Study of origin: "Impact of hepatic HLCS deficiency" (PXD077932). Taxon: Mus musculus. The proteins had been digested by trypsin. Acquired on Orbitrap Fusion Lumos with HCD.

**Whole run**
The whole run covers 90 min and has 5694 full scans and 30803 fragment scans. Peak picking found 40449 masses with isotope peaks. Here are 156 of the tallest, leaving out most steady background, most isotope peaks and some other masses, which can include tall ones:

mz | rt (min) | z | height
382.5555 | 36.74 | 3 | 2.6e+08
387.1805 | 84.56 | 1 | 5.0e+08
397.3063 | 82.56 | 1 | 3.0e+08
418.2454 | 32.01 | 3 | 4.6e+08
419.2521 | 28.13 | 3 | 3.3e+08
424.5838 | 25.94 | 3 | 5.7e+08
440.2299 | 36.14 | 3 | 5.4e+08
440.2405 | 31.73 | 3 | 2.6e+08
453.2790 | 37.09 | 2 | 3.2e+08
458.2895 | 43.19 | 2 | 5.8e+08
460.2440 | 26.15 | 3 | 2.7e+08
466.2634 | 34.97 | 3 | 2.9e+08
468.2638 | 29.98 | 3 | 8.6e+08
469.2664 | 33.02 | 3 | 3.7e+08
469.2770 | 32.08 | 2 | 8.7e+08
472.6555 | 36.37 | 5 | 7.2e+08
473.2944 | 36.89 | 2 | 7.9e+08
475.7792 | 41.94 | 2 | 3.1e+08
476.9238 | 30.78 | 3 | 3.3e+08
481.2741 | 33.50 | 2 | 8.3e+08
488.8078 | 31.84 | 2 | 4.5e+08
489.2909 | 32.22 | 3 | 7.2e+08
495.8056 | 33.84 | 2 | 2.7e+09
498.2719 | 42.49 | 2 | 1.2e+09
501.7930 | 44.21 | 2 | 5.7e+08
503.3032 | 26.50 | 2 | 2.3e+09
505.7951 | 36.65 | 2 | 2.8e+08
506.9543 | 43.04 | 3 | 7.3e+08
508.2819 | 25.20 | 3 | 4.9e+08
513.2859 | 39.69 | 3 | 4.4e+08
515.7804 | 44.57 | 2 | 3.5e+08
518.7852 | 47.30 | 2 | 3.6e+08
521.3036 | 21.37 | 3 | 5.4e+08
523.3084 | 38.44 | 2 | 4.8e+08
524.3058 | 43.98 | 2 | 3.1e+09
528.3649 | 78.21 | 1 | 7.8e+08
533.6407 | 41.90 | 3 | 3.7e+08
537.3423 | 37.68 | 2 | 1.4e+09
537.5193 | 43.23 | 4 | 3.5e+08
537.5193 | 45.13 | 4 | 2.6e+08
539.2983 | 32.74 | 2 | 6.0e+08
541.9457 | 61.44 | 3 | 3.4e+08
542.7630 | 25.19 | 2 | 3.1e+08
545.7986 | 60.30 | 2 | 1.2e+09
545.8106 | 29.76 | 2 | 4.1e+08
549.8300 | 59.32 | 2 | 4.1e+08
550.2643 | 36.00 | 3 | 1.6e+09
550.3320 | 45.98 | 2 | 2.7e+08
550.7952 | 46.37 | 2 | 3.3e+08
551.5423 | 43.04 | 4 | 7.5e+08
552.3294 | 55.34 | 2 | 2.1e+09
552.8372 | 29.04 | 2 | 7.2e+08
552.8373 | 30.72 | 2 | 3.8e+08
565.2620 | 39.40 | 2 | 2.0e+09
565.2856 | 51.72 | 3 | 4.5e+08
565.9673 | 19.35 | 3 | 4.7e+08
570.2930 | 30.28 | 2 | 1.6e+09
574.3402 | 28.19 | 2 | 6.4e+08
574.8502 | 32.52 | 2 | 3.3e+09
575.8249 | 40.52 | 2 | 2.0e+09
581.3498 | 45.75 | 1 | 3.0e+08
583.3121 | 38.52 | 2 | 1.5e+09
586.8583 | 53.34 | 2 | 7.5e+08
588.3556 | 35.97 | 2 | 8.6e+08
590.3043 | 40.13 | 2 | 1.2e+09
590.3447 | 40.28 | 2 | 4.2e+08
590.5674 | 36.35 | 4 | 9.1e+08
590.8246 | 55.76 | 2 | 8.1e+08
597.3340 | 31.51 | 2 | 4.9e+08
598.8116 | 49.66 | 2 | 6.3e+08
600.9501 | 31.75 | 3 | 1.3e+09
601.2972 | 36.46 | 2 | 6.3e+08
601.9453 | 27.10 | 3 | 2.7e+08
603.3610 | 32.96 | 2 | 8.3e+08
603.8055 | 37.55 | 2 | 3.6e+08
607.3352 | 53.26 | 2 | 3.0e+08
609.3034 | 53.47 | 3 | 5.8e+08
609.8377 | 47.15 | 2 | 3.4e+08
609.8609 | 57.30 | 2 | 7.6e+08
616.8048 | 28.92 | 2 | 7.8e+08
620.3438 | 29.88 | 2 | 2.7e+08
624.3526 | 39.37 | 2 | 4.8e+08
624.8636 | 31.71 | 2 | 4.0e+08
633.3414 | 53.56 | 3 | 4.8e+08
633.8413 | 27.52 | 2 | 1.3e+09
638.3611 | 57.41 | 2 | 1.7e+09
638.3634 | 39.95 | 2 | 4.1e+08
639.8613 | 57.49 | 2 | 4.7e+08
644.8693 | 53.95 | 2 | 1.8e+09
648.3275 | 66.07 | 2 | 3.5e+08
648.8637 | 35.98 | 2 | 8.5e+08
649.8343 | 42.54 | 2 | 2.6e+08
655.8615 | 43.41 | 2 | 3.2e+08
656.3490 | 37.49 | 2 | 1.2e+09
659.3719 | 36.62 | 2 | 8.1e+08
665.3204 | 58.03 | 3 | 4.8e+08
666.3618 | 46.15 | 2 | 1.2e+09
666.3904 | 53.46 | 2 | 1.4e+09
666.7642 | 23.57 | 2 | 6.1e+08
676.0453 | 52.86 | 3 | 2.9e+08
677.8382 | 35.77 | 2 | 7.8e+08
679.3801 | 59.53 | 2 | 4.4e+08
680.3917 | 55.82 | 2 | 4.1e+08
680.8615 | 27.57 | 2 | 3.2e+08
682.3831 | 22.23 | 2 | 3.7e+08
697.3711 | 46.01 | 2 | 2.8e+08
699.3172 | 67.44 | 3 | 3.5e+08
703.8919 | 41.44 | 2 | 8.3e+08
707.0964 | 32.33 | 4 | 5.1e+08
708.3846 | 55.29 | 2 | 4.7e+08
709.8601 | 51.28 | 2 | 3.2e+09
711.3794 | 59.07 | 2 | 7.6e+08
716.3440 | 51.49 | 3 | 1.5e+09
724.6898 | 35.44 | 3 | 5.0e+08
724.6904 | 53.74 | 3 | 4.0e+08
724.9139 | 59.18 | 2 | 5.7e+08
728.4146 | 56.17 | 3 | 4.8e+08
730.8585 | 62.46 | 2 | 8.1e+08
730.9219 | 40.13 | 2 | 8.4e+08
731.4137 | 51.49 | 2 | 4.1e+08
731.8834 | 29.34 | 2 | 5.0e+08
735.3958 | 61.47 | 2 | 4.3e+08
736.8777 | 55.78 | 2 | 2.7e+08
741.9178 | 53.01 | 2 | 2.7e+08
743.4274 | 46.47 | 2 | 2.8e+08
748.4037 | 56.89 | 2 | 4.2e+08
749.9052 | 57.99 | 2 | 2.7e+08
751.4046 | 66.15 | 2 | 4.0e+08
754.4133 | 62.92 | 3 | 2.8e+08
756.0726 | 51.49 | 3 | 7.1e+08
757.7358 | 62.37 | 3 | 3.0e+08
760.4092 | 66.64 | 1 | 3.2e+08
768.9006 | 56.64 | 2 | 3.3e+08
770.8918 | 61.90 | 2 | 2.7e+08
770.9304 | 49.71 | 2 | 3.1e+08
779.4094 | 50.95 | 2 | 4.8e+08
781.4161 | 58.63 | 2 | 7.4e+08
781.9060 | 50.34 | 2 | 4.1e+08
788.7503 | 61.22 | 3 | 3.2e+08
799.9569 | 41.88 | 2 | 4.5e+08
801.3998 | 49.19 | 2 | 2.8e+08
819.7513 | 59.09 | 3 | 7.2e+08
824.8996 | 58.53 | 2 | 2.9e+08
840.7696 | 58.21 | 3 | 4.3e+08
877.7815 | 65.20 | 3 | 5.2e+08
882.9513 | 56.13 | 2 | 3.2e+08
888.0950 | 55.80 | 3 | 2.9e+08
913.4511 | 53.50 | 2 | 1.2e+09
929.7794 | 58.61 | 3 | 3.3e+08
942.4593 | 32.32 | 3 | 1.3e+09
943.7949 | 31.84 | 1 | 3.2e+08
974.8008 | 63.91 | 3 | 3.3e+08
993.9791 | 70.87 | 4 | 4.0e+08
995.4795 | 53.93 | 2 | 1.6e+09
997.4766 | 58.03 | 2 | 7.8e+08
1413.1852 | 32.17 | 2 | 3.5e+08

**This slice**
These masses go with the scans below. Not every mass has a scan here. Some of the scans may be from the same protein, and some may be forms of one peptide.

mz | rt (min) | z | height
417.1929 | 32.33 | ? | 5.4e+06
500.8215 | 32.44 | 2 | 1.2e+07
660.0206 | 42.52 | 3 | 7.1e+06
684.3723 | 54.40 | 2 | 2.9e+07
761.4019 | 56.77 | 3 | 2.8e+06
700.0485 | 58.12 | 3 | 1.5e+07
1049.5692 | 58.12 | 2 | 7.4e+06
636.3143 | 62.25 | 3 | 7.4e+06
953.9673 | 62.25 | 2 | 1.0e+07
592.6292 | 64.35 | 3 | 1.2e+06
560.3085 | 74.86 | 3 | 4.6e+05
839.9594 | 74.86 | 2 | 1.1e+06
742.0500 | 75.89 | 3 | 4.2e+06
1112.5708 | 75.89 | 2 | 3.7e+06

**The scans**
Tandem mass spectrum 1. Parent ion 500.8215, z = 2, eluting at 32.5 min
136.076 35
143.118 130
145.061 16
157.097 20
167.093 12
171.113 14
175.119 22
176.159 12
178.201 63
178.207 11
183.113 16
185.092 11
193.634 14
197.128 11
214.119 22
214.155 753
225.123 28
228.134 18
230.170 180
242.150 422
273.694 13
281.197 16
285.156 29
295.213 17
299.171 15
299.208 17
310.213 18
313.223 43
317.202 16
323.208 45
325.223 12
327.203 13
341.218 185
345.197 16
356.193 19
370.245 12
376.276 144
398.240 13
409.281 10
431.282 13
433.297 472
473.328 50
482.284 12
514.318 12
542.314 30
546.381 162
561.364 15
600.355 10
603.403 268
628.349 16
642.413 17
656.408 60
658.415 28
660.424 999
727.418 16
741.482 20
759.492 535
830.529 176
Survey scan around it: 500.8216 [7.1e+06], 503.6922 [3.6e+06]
Peptide call: NLINLGK[+229.1629] (very likely, 95%)
Protein: BAR/IMD domain-containing adapter protein 2-like 1 (Baiap2l1, Q9DBJ3)
Ions assigned: b2 228.13; intact tag 230.17; NLG internal 285.16; a3 313.22; b3-H2O 323.21; b3 341.22; y1 376.28; INLG internal 398.24; y2 433.30; y3 546.38; y4-H2O 642.41; y4 660.42

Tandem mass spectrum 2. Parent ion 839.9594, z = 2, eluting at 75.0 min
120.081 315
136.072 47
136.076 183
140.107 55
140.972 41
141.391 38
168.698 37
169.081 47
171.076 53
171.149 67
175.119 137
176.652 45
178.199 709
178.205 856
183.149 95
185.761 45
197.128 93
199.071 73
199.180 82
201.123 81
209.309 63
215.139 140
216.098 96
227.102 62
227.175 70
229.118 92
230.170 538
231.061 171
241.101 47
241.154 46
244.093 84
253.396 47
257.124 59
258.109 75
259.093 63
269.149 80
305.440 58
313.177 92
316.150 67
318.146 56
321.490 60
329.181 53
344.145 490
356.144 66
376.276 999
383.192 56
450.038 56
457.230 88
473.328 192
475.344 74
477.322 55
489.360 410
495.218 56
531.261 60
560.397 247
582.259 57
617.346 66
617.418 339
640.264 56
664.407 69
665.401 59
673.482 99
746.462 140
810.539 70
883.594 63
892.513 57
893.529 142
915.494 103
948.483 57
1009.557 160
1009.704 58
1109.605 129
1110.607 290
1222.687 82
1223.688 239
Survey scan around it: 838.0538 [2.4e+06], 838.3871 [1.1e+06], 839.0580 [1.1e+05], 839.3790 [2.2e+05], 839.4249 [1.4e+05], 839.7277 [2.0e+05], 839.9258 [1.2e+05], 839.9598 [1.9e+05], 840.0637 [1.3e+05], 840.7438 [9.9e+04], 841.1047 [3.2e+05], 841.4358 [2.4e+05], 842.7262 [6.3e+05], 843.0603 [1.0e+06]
Peptide call: DDLLLTDFEGALK[+229.1629] (near certain, 99%)
Protein: Rab GTPase-activating protein 1 (Rabgap1, A2AWA9)
Ions assigned: imm F 120.08; intact tag 230.17; b2 231.06; EGA internal 258.11; a3 316.15; b3 344.15; y1 376.28; b4 457.23; y2 489.36; y3 560.40; y4 617.42; y5 746.46; y6 893.53; y8 1109.61; y9 1222.69

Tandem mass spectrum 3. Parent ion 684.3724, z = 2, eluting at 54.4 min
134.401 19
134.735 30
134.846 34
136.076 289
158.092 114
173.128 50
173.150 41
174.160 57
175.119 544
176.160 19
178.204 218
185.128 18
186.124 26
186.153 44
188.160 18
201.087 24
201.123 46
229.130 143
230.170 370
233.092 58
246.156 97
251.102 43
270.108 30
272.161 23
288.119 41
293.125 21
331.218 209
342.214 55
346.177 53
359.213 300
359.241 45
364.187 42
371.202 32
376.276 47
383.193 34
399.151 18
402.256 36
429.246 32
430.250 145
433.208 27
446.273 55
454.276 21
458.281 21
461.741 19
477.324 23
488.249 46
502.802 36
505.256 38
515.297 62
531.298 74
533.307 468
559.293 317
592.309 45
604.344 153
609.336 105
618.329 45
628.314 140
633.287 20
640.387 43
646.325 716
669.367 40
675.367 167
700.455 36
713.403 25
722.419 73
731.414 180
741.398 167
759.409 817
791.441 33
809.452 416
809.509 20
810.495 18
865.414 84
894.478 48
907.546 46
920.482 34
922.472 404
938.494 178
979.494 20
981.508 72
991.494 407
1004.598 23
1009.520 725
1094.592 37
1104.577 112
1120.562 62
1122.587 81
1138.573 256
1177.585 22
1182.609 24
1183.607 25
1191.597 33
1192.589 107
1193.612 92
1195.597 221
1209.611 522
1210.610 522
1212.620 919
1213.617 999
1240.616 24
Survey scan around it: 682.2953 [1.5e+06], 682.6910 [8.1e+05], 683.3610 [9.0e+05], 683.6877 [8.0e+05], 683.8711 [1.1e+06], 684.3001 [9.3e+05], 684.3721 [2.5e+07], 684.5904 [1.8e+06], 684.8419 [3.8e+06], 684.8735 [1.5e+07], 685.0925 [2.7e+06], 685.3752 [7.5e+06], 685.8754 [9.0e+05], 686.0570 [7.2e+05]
Peptide call: [+229.1629]-EAESIYSLAR (near certain, 99%)
Protein: Na(+)/H(+) exchange regulatory cofactor NHE-RF3 (Pdzk1, Q9JIL4)
Ions assigned: imm Y 136.08; y1-NH3 158.09; SI-CO internal 173.13; y1 175.12; LA internal 185.13; AE internal 201.09; SI internal 201.12; y2-NH3 229.13; intact tag 230.17; YS-H2O internal 233.09; y2 246.16; YS internal 251.10; AES-H2O internal 270.11; SLA internal 272.16; AES internal 288.12; a1 331.22; y3-NH3 342.21; SIY-H2O internal 346.18; b1 359.21; y3 359.24; SIY internal 364.19; a2 402.26; y4-NH3 429.25; b2 430.25; y4 446.27; a3 531.30; b3 559.29; y5-NH3 592.31; y5 609.34; a4 618.33; b4-H2O 628.31; b4 646.33; parent-H2O 2+ 675.37; y6 722.42; a5 731.41; b5-H2O 741.40; b5 759.41; y7-H2O 791.44; y7 809.45; a6 894.48; y8-H2O 920.48; b6 922.47; y8 938.49; b7-H2O 991.49; a8 1094.59; b8-H2O 1104.58; b8 1122.59

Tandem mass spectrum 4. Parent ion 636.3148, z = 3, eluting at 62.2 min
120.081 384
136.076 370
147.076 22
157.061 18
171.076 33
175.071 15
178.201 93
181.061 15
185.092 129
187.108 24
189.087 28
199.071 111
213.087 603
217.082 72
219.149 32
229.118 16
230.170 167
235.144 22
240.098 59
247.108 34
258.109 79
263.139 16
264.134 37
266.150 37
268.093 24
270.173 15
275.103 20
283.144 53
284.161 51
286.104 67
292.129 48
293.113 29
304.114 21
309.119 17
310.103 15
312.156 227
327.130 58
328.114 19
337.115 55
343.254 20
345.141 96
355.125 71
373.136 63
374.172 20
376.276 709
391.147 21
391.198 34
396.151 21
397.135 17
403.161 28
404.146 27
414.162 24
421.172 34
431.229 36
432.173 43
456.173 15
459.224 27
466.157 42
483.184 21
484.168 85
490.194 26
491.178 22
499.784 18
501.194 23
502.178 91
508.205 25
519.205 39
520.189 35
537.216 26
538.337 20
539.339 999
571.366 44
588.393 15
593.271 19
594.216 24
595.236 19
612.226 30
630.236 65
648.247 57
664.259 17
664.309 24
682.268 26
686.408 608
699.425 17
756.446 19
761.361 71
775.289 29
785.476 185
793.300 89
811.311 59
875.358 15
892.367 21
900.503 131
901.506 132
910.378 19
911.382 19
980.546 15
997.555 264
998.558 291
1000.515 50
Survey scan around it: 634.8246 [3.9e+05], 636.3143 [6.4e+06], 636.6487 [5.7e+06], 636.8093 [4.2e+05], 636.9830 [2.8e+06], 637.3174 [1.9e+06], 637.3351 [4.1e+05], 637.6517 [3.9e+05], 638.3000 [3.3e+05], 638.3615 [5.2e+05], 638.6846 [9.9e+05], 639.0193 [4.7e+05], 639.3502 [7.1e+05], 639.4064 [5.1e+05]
Peptide call: ESSSEQYVPDVFYK[+229.1629] (near certain, 99%)
Protein: Nuclear protein localization protein 4 homolog (Nploc4, P60670)
Ions assigned: imm F 120.08; imm Y 136.08; SS-CO internal 147.08; SS-H2O internal 157.06; SS internal 175.07; PD-CO internal 185.09; a2 189.09; b2-H2O 199.07; PD internal 213.09; b2 217.08; intact tag 230.17; YV-CO internal 235.14; EQ-H2O internal 240.10; EQ internal 258.11; YV internal 263.14; QY-CO internal 264.13; y2 2+ 270.17; b3-H2O 286.10; QY internal 292.13; b3 304.11; VPD internal 312.16; SEQ-H2O internal 327.13; SEQ internal 345.14; b4-H2O 373.14; y1 376.28; b4 391.15; QYV internal 391.20; EQY-H2O internal 403.16; EQY internal 421.17; SSEQ internal 432.17; PDVF internal 459.22; b5-H2O 502.18; SEQY internal 508.21; b5 520.19; y2 539.34; b6-H2O 630.24; b6 648.25; y3 686.41; y4 785.48; b7-H2O 793.30; b7 811.31; b8-H2O 892.37; y5 900.50; y5 M+1 901.51; b8 910.38; b8 M+1 911.38; y6 997.56; y6 M+1 998.56

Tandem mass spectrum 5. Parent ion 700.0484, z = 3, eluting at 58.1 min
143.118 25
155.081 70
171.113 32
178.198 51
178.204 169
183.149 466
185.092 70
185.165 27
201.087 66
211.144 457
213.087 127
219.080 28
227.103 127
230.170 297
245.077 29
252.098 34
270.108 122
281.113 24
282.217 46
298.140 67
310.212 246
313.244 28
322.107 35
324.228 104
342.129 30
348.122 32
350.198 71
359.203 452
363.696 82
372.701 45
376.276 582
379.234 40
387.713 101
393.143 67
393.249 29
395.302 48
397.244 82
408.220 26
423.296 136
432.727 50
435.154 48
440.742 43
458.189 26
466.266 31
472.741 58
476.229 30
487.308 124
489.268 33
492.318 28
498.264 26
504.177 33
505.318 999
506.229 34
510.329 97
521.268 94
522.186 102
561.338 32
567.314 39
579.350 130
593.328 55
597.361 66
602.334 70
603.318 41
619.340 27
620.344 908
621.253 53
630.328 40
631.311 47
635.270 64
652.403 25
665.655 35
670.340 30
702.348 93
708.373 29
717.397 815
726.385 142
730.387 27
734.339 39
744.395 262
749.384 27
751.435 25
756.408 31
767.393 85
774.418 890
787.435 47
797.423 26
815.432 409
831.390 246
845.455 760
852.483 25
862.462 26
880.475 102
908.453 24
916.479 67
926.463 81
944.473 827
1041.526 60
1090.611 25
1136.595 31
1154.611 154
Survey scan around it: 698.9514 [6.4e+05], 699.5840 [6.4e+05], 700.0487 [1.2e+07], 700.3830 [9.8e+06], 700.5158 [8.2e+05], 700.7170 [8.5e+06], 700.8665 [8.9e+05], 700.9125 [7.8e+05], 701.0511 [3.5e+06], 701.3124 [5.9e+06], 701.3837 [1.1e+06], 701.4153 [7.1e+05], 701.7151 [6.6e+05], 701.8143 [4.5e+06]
Peptide call: IPIVSSM[+15.9949]AEPLVAGPDEK[+229.1629] (very likely, 90%); alternatively PIIVSSM[+15.9949]AEPLVAGPDEK[+229.1629] (long shot, 5%)
Two adjacent residues could be the other way round.
Protein: Na(+)/H(+) exchange regulatory cofactor NHE-RF3 (Pdzk1, Q9JIL4)
Ions assigned for the first candidate: VA-CO internal 143.12; GP internal 155.08; VA internal 171.11; a2 183.15; PD-CO internal 185.09; AE internal 201.09; b2 211.14; PD internal 213.09; M[+15.9949]A internal 219.08; EP internal 227.10; intact tag 230.17; DE internal 245.08; GPD internal 270.11; AEP internal 298.14; PIV internal 310.21; SSM[+15.9949] internal 322.11; b3 324.23; PDE internal 342.13; M[+15.9949]AE internal 348.12; y4-H2O 2+ 350.20; y4 2+ 359.20; y1 376.28; y5 2+ 387.71; SSM[+15.9949]A internal 393.14; a4 395.30; PIVS internal 397.24; b4 423.30; SM[+15.9949]AE internal 435.15; y2-H2O 487.31; b5-H2O 492.32; y2 505.32; b5 510.33; b6-H2O 579.35; b6 597.36; y3-H2O 602.33; y3-NH3 603.32; y3 620.34; PIVSSM[+15.9949] internal 631.31; y4 717.40; b7-H2O 726.39; b7 744.40; b8-CH4SO 751.44; y5-H2O 756.41; y5 774.42; a8 787.44; b8-H2O 797.42; b8 815.43; y6 845.46; b9-CH4SO 880.48; a9 916.48; b9-H2O 926.46; b9 944.47; b10 1041.53; b11-CH4SO 1090.61; b11-H2O 1136.60; b11 1154.61

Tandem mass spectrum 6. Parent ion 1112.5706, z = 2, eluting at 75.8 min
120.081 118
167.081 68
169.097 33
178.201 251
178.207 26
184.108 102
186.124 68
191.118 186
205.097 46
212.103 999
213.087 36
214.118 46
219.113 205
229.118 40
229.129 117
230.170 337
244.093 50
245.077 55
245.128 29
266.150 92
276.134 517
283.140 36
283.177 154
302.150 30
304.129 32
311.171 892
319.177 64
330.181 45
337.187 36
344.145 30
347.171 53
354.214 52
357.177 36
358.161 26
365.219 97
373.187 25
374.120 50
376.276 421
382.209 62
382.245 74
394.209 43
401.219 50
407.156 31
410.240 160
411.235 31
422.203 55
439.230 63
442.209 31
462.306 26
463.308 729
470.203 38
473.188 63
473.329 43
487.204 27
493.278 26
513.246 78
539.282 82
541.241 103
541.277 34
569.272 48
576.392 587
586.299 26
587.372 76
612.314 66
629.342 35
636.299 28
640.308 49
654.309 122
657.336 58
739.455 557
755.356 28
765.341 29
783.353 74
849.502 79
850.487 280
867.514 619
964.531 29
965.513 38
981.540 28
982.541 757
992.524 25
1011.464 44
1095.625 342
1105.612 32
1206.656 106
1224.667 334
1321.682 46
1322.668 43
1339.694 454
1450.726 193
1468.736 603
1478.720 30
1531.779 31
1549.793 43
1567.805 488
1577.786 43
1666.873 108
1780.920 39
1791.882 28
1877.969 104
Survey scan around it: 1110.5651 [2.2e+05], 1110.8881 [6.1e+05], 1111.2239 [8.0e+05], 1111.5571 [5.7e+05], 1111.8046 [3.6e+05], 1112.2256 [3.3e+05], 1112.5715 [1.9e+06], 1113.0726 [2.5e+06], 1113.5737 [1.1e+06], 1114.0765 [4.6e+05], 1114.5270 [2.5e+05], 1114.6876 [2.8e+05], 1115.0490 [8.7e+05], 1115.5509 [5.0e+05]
Peptide call: AFGAPNVVEDEIDQYLSK[+229.1629] (near certain, 99%)
Protein: Nuclear protein localization protein 4 homolog (Nploc4, P60670)
Ions assigned: imm F 120.08; AP internal 169.10; PN-CO internal 184.11; NV-CO internal 186.12; a2 191.12; FG internal 205.10; PN internal 212.10; NV internal 214.12; b2 219.11; VE internal 229.12; intact tag 230.17; DQ internal 244.09; ED internal 245.08; b3 276.13; APN internal 283.14; PNV internal 311.17; a4 319.18; VED internal 344.15; b4 347.17; IDQ internal 357.18; DEI internal 358.16; FGAP internal 373.19; EDE internal 374.12; y1 376.28; APNV internal 382.21; DQY internal 407.16; PNVV internal 410.24; y2 463.31; VEDE internal 473.19; EDEI internal 487.20; PNVVE internal 539.28; b6-NH3 541.24; y3 576.39; a7 629.34; b7-NH3 640.31; PNVVED internal 654.31; b7 657.34; y4 739.46; y5-H2O 849.50; y5-NH3 850.49; y5 867.51; y6-H2O 964.53; y6-NH3 965.51; y6 982.54; y7 1095.63; y8-H2O 1206.66; y8 1224.67; y9-H2O 1321.68; y9-NH3 1322.67; y9 1339.69; y10-H2O 1450.73; y10 1468.74; y11-H2O 1549.79; y11 1567.81; y12 1666.87; y13 1780.92; y14 1877.97

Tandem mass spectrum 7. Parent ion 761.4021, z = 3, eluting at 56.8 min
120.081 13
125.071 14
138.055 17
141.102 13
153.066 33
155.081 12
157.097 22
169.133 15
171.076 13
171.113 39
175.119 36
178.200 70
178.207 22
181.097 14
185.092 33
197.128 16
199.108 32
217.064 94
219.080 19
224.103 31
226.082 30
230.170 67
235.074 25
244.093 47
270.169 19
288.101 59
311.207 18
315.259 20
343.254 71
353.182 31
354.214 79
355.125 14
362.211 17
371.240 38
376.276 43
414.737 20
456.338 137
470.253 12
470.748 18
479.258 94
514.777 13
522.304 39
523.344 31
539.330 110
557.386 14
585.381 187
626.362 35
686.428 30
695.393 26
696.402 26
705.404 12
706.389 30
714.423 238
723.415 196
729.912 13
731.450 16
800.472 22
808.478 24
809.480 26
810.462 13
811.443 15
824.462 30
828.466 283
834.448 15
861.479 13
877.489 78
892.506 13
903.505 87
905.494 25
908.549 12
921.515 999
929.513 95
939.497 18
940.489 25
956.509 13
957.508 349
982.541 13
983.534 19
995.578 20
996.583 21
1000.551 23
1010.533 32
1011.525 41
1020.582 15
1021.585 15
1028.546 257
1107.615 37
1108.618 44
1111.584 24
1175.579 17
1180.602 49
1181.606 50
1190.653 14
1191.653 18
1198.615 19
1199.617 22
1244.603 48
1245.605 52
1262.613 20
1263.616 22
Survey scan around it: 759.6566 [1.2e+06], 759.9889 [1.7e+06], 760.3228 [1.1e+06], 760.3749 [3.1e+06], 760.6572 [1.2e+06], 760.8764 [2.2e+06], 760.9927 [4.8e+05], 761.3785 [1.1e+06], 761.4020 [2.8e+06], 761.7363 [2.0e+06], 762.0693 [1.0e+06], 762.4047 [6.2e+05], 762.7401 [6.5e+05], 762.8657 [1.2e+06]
Peptide call: [+229.1629]-LLEENEAM[+15.9949]SVPTPSPAPVR (near certain, 99%)
Protein: BAR/IMD domain-containing adapter protein 2-like 1 (Baiap2l1, Q9DBJ3)
Ions assigned: PS-CO internal 157.10; VP-CO internal 169.13; PT-CO internal 171.11; y1 175.12; PT-H2O internal 181.10; PS internal 185.09; VP internal 197.13; PT internal 199.11; M[+15.9949]S-H2O internal 217.06; AM[+15.9949] internal 219.08; EN-H2O internal 226.08; intact tag 230.17; M[+15.9949]S internal 235.07; EN internal 244.09; y5 2+ 270.17; a1 315.26; b1 343.25; PSPA internal 353.18; y3-NH3 354.21; y7 2+ 362.21; y3 371.24; b2 456.34; y5-NH3 522.30; y5 539.33; a3 557.39; b3 585.38; y6 626.36; a4 686.43; y7-H2O 705.40; y7-NH3 706.39; b4 714.42; y7 723.42; a5 800.47; b5-H2O 810.46; b5-NH3 811.44; y8 824.46; b5 828.47; y9-H2O 903.51; y9 921.52; a6 929.51; b6-H2O 939.50; b6-NH3 940.49; b6 957.51; a7 1000.55; b7-H2O 1010.53; b7-NH3 1011.53; y10 1020.58; y10 M+1 1021.59; b7 1028.55; y11 1107.62; y11 M+1 1108.62; b8-CH4SO 1111.58; b8 1175.58; y12-CH4SO 1190.65; y12-CH4SO M+1 1191.65; b9-CH4SO 1198.62; b9-CH4SO M+1 1199.62; b9-H2O 1244.60; b9-H2O M+1 1245.61; b9 1262.61; b9 M+1 1263.62

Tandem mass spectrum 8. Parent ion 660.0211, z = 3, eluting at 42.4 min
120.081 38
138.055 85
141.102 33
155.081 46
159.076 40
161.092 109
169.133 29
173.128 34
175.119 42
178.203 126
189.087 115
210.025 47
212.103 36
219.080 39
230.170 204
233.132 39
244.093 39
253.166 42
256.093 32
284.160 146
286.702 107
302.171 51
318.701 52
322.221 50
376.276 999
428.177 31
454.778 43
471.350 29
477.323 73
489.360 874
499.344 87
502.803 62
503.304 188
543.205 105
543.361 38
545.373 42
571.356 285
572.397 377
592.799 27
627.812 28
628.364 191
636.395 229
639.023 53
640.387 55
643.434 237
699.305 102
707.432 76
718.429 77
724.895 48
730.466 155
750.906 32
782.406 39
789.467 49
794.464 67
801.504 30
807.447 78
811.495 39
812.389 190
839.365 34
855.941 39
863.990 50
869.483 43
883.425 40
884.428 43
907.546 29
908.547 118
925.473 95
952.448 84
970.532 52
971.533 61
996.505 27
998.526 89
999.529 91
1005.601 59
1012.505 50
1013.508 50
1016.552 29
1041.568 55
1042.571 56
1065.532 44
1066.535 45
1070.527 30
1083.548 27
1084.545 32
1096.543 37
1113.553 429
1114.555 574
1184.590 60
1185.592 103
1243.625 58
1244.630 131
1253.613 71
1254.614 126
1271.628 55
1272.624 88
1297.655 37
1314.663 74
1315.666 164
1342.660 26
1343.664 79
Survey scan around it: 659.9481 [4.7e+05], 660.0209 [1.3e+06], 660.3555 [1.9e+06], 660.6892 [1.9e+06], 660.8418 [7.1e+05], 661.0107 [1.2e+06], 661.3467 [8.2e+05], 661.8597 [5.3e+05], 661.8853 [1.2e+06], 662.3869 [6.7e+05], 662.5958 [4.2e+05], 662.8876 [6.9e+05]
Peptide call: TSILRPGGSEDASAM[+15.9949]LK[+229.1629] (near certain, 99%)
Protein: Thimet oligopeptidase (Thop1, Q8C1A5)
Ions assigned: a2 161.09; b2 189.09; PGG internal 212.10; intact tag 230.17; b3-H2O 284.16; y3-CH4SO 2+ 286.70; b3 302.17; y3 2+ 318.70; y1 376.28; PGGSE internal 428.18; y2-H2O 471.35; y2 489.36; PGGSED internal 543.21; a5 543.36; b5 571.36; y3-CH4SO 572.40; b12 2+ 592.80; y3 636.40; y4-CH4SO 643.43; y4 707.43; y5-CH4SO 730.47; y13 2+ 782.41; y5 794.46; y6-CH4SO 801.50; b9 869.48; a10 970.53; a10 M+1 971.53; b10 998.53; b10 M+1 999.53; b11 1113.55; b11 M+1 1114.56; b12 1184.59; a13 1243.63; y10 1253.61; b13 1271.63; a14 1314.66; b14 1342.66

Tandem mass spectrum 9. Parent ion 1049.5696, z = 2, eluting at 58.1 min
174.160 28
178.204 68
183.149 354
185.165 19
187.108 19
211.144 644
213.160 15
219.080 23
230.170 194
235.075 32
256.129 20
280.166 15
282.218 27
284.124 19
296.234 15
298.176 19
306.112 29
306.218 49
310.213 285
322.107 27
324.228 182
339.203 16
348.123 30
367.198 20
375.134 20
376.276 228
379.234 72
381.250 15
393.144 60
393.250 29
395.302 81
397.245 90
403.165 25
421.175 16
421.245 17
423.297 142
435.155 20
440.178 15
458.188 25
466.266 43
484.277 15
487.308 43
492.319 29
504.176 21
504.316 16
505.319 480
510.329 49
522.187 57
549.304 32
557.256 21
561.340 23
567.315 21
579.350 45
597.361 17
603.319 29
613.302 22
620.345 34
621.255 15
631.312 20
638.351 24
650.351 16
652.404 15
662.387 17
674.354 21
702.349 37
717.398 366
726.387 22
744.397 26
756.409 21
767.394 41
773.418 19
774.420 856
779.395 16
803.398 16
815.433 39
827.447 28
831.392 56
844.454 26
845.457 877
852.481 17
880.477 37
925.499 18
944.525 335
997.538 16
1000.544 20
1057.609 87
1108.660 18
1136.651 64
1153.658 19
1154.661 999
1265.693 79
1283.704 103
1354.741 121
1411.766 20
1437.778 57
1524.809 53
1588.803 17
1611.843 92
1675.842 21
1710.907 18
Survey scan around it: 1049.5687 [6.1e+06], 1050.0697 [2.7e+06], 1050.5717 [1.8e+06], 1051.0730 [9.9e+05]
Same neutral mass as scan 5, in a different charge state and at about the same time. Shared peaks include that scan's b7, b8, y1, y2, y3, y4, y5 and y6.
Peptide call: IPIVSSM[+15.9949]AEPLVAGPDEK[+229.1629] (near certain, 99%)
Protein: Na(+)/H(+) exchange regulatory cofactor NHE-RF3 (Pdzk1, Q9JIL4)
Ions assigned: a2 183.15; IV-CO internal 185.17; VS internal 187.11; b2 211.14; IV internal 213.16; M[+15.9949]A internal 219.08; intact tag 230.17; SM[+15.9949] internal 235.08; a3 296.23; SM[+15.9949]A internal 306.11; b3-H2O 306.22; PIV internal 310.21; SSM[+15.9949] internal 322.11; b3 324.23; M[+15.9949]AE internal 348.12; y1 376.28; PLVA internal 381.25; SSM[+15.9949]A internal 393.14; a4 395.30; PIVS internal 397.25; VSSM[+15.9949] internal 421.18; b4 423.30; SM[+15.9949]AE internal 435.16; PIVSS internal 484.28; y2-H2O 487.31; b5-H2O 492.32; y2 505.32; b5 510.33; b6-H2O 579.35; b6 597.36; y3-NH3 603.32; y3 620.35; PIVSSM[+15.9949] internal 631.31; y4 717.40; b7-H2O 726.39; b7 744.40; y5-H2O 756.41; y5 774.42; b8 815.43; y6-H2O 827.45; y6 845.46; b9-CH4SO 880.48; y7 944.53; y8 1057.61; y9-H2O 1136.65; y9 1154.66; y10-H2O 1265.69; y10 1283.70; y11 1354.74; y12-CH4SO 1437.78; y13-CH4SO 1524.81; y13 1588.80; y14-CH4SO 1611.84; y14 1675.84; y15-CH4SO 1710.91

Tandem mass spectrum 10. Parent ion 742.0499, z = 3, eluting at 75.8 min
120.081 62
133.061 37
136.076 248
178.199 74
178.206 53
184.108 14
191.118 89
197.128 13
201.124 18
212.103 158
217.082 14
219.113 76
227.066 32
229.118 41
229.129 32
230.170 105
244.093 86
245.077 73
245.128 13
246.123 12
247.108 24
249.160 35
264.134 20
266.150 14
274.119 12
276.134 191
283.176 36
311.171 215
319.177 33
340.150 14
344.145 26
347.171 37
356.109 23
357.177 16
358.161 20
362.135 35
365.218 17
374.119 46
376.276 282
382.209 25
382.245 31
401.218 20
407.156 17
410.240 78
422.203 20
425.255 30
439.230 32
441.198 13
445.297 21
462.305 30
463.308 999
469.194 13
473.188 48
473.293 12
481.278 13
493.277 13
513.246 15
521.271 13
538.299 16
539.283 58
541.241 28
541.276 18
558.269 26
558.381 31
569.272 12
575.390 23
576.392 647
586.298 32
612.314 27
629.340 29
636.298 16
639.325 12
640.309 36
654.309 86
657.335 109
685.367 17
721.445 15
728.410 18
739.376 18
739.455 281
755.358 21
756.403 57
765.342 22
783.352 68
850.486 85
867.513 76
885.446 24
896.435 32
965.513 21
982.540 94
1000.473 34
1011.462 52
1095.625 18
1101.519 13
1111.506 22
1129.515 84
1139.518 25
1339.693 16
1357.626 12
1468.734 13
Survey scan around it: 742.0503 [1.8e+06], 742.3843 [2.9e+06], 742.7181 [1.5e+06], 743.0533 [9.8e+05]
The same neutral mass as scan 6, in a different charge state and at about the same time. Recurring here: that scan's y2, y3, y4, y5, y6, y7, y9 and y10.
Peptide call: AFGAPNVVEDEIDQYLSK[+229.1629] (near certain, 99%)
Protein: Nuclear protein localization protein 4 homolog (Nploc4, P60670)
Ions assigned: imm F 120.08; imm Y 136.08; PN-CO internal 184.11; a2 191.12; LS internal 201.12; PN internal 212.10; ED-CO internal 217.08; b2 219.11; ED-H2O internal 227.07; VE internal 229.12; intact tag 230.17; DQ internal 244.09; ED internal 245.08; b3 276.13; PNV internal 311.17; a4 319.18; DEI-H2O internal 340.15; VED internal 344.15; b4 347.17; EDE-H2O internal 356.11; IDQ internal 357.18; DEI internal 358.16; EDE internal 374.12; y1 376.28; APNV internal 382.21; DQY internal 407.16; PNVV internal 410.24; y5-H2O 2+ 425.26; y2-H2O 445.30; y2 463.31; VEDE internal 473.19; PNVVE internal 539.28; b6-NH3 541.24; b6 558.27; y3-H2O 558.38; y3 576.39; a7 629.34; b7-H2O 639.33; b7-NH3 640.31; PNVVED internal 654.31; b7 657.34; y4-H2O 721.45; a8 728.41; b8-NH3 739.38; y4 739.46; b8 756.40; y5-NH3 850.49; y5 867.51; b9 885.45; y6-NH3 965.51; y6 982.54; b10 1000.47; y7 1095.63; a11 1101.52; b11-H2O 1111.51; b11 1129.52; y9 1339.69; b13 1357.63; y10 1468.73

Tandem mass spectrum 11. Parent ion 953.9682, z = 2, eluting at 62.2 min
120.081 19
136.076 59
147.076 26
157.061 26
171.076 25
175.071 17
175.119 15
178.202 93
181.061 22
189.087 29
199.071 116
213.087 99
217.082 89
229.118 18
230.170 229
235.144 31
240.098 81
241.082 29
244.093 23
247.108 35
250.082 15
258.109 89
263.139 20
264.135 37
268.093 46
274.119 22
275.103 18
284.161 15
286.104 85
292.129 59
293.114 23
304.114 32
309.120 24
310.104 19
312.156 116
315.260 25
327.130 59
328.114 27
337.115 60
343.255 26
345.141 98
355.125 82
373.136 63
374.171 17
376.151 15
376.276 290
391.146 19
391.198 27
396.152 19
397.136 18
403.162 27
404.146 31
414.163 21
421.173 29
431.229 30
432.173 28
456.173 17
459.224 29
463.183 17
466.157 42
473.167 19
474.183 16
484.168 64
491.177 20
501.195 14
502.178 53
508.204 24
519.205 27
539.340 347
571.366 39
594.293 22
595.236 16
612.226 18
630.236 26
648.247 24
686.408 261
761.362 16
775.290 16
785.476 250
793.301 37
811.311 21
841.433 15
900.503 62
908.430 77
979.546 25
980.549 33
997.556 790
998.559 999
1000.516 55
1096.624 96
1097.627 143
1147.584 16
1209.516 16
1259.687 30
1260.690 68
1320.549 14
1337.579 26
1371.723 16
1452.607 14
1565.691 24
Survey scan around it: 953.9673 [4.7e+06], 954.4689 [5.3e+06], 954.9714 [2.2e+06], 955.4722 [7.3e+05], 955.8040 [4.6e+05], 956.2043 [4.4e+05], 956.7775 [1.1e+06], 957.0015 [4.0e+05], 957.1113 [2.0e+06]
Same neutral mass as scan 4, in a different charge state and at about the same time. Recurring here: that scan's b6, b7, y1, y2, y3, y4, y5 and y6.
Peptide call: ESSSEQYVPDVFYK[+229.1629] (near certain, 98%)
Protein: Nuclear protein localization protein 4 homolog (Nploc4, P60670)
Ions assigned: imm F 120.08; imm Y 136.08; SS-CO internal 147.08; SS-H2O internal 157.06; SS internal 175.07; a2 189.09; b2-H2O 199.07; PD internal 213.09; b2 217.08; intact tag 230.17; YV-CO internal 235.14; EQ-H2O internal 240.10; EQ internal 258.11; YV internal 263.14; QY-CO internal 264.14; b3-H2O 286.10; QY internal 292.13; b3 304.11; VPD internal 312.16; SEQ-H2O internal 327.13; SEQ internal 345.14; b4-H2O 373.14; y1 376.28; b4 391.15; QYV internal 391.20; EQY-H2O internal 403.16; EQY internal 421.17; SSEQ internal 432.17; PDVF internal 459.22; b5-H2O 502.18; SEQY internal 508.20; y2 539.34; b6-H2O 630.24; b6 648.25; y3 686.41; y4 785.48; b7-H2O 793.30; b7 811.31; y5 900.50; y6-H2O 979.55; y6 997.56; y7 1096.62; y8 1259.69

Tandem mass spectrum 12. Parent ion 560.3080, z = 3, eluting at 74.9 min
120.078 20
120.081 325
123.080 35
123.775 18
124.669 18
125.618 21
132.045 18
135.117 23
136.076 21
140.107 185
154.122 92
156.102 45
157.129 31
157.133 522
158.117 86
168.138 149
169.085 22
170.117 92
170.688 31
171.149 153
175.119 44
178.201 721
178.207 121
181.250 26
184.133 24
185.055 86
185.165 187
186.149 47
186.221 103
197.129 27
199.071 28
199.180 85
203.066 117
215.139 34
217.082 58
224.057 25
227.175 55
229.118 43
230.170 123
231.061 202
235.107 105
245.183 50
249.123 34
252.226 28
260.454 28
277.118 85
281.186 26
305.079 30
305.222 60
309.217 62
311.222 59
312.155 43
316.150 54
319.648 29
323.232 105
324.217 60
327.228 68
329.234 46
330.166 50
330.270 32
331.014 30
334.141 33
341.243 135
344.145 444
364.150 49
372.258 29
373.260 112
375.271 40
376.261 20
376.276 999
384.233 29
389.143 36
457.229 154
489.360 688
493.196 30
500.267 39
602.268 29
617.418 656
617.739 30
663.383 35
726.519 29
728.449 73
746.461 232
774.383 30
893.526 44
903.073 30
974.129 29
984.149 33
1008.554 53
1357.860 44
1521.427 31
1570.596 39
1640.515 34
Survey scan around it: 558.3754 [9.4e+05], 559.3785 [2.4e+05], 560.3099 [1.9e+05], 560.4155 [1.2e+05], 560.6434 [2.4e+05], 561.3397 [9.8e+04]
The same neutral mass as scan 2, in a different charge state and at about the same time. Recurring here: that scan's b2, b3, b4, y1, y2, y4, y5 and y6.
Peptide call: DDLLLTDFEGALK[+229.1629] (near certain, 99%)
Protein: Rab GTPase-activating protein 1 (Rabgap1, A2AWA9)
Ions assigned: imm F 120.08; LT-H2O internal 197.13; TD-H2O internal 199.07; LL-CO internal 199.18; a2 203.07; LT internal 215.14; TD internal 217.08; LL internal 227.18; DL internal 229.12; intact tag 230.17; b2 231.06; y2 2+ 245.18; FE-CO internal 249.12; FE internal 277.12; LTD-H2O internal 312.16; a3 316.15; LTD internal 330.17; FEG internal 334.14; b3 344.15; TDF internal 364.15; y1 376.28; b4 457.23; y2 489.36; TDFE internal 493.20; y4 617.42; y5-H2O 728.45; y5 746.46; y6 893.53; y7 1008.55

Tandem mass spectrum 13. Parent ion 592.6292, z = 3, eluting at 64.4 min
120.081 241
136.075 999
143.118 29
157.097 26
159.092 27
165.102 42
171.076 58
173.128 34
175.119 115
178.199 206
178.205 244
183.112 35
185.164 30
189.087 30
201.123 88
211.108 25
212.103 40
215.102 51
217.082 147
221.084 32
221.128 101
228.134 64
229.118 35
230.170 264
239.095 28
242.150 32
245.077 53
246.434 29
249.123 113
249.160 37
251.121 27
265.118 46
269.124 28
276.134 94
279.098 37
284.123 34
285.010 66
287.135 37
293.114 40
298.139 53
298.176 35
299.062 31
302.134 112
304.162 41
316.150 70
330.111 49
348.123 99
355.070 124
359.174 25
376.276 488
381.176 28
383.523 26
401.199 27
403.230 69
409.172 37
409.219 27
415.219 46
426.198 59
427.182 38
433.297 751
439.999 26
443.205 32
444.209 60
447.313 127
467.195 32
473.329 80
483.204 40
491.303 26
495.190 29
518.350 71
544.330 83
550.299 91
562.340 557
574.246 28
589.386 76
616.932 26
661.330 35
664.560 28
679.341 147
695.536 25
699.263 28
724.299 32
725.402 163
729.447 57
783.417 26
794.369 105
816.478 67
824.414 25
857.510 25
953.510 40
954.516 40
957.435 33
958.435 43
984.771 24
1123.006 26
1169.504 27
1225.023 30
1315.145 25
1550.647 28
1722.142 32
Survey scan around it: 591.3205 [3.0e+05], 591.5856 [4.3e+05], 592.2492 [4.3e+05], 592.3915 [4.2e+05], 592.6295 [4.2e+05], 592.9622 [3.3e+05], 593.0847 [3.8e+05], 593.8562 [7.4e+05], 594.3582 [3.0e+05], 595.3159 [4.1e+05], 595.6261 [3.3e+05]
Peptide call: TDMFQTVDLYEGK[+229.1629] (near certain, 99%)
Protein: Transgelin (Tagln, P37804)
Ions assigned: imm F 120.08; imm Y 136.08; TV-CO internal 173.13; TV-H2O internal 183.11; a2 189.09; TV internal 201.12; VD internal 215.10; b2 217.08; DL internal 229.12; intact tag 230.17; YE-CO internal 265.12; FQ internal 276.13; YE internal 293.11; TVD-H2O internal 298.14; TVD internal 316.15; b3-H2O 330.11; b3 348.12; y1 376.28; y2 433.30; QTVD internal 444.21; a4 467.20; b4 495.19; y3-H2O 544.33; y3 562.34; b6 724.30; y4 725.40; y6 953.51; y6 M+1 954.52

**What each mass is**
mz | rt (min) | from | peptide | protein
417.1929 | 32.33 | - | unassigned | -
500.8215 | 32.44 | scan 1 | NLINLGK[+229.1629] | Baiap2l1
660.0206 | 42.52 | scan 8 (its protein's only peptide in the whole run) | TSILRPGGSEDASAM[+15.9949]LK[+229.1629] | Thop1 (rests on one peptide)
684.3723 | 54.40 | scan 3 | [+229.1629]-EAESIYSLAR | Pdzk1
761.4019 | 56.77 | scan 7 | [+229.1629]-LLEENEAM[+15.9949]SVPTPSPAPVR | Baiap2l1
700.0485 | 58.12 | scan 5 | IPIVSSM[+15.9949]AEPLVAGPDEK[+229.1629] | Pdzk1
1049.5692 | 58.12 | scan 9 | IPIVSSM[+15.9949]AEPLVAGPDEK[+229.1629] | Pdzk1
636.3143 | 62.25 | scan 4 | ESSSEQYVPDVFYK[+229.1629] | Nploc4
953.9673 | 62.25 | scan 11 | ESSSEQYVPDVFYK[+229.1629] | Nploc4
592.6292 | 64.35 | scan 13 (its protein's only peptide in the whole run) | TDMFQTVDLYEGK[+229.1629] | Tagln (rests on one peptide)
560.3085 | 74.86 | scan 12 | DDLLLTDFEGALK[+229.1629] | Rabgap1
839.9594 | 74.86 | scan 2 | DDLLLTDFEGALK[+229.1629] | Rabgap1
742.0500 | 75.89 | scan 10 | AFGAPNVVEDEIDQYLSK[+229.1629] | Nploc4
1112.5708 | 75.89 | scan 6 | AFGAPNVVEDEIDQYLSK[+229.1629] | Nploc4

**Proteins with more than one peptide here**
- Scans 1 and 7: 2 peptides of BAR/IMD domain-containing adapter protein 2-like 1 (Baiap2l1, Q9DBJ3). These scans cover residues 29-35 and 400-418 of its 514 residues.
- Scans 3, 5 and 9: 2 peptides of Na(+)/H(+) exchange regulatory cofactor NHE-RF3 (Pdzk1, Q9JIL4). These scans cover residues 323-332 and 468-485 of its 519 residues.
- Scans 4, 6, 10 and 11: 2 peptides of Nuclear protein localization protein 4 homolog (Nploc4, P60670). These scans cover residues 99-116 and 414-427 of its 608 residues.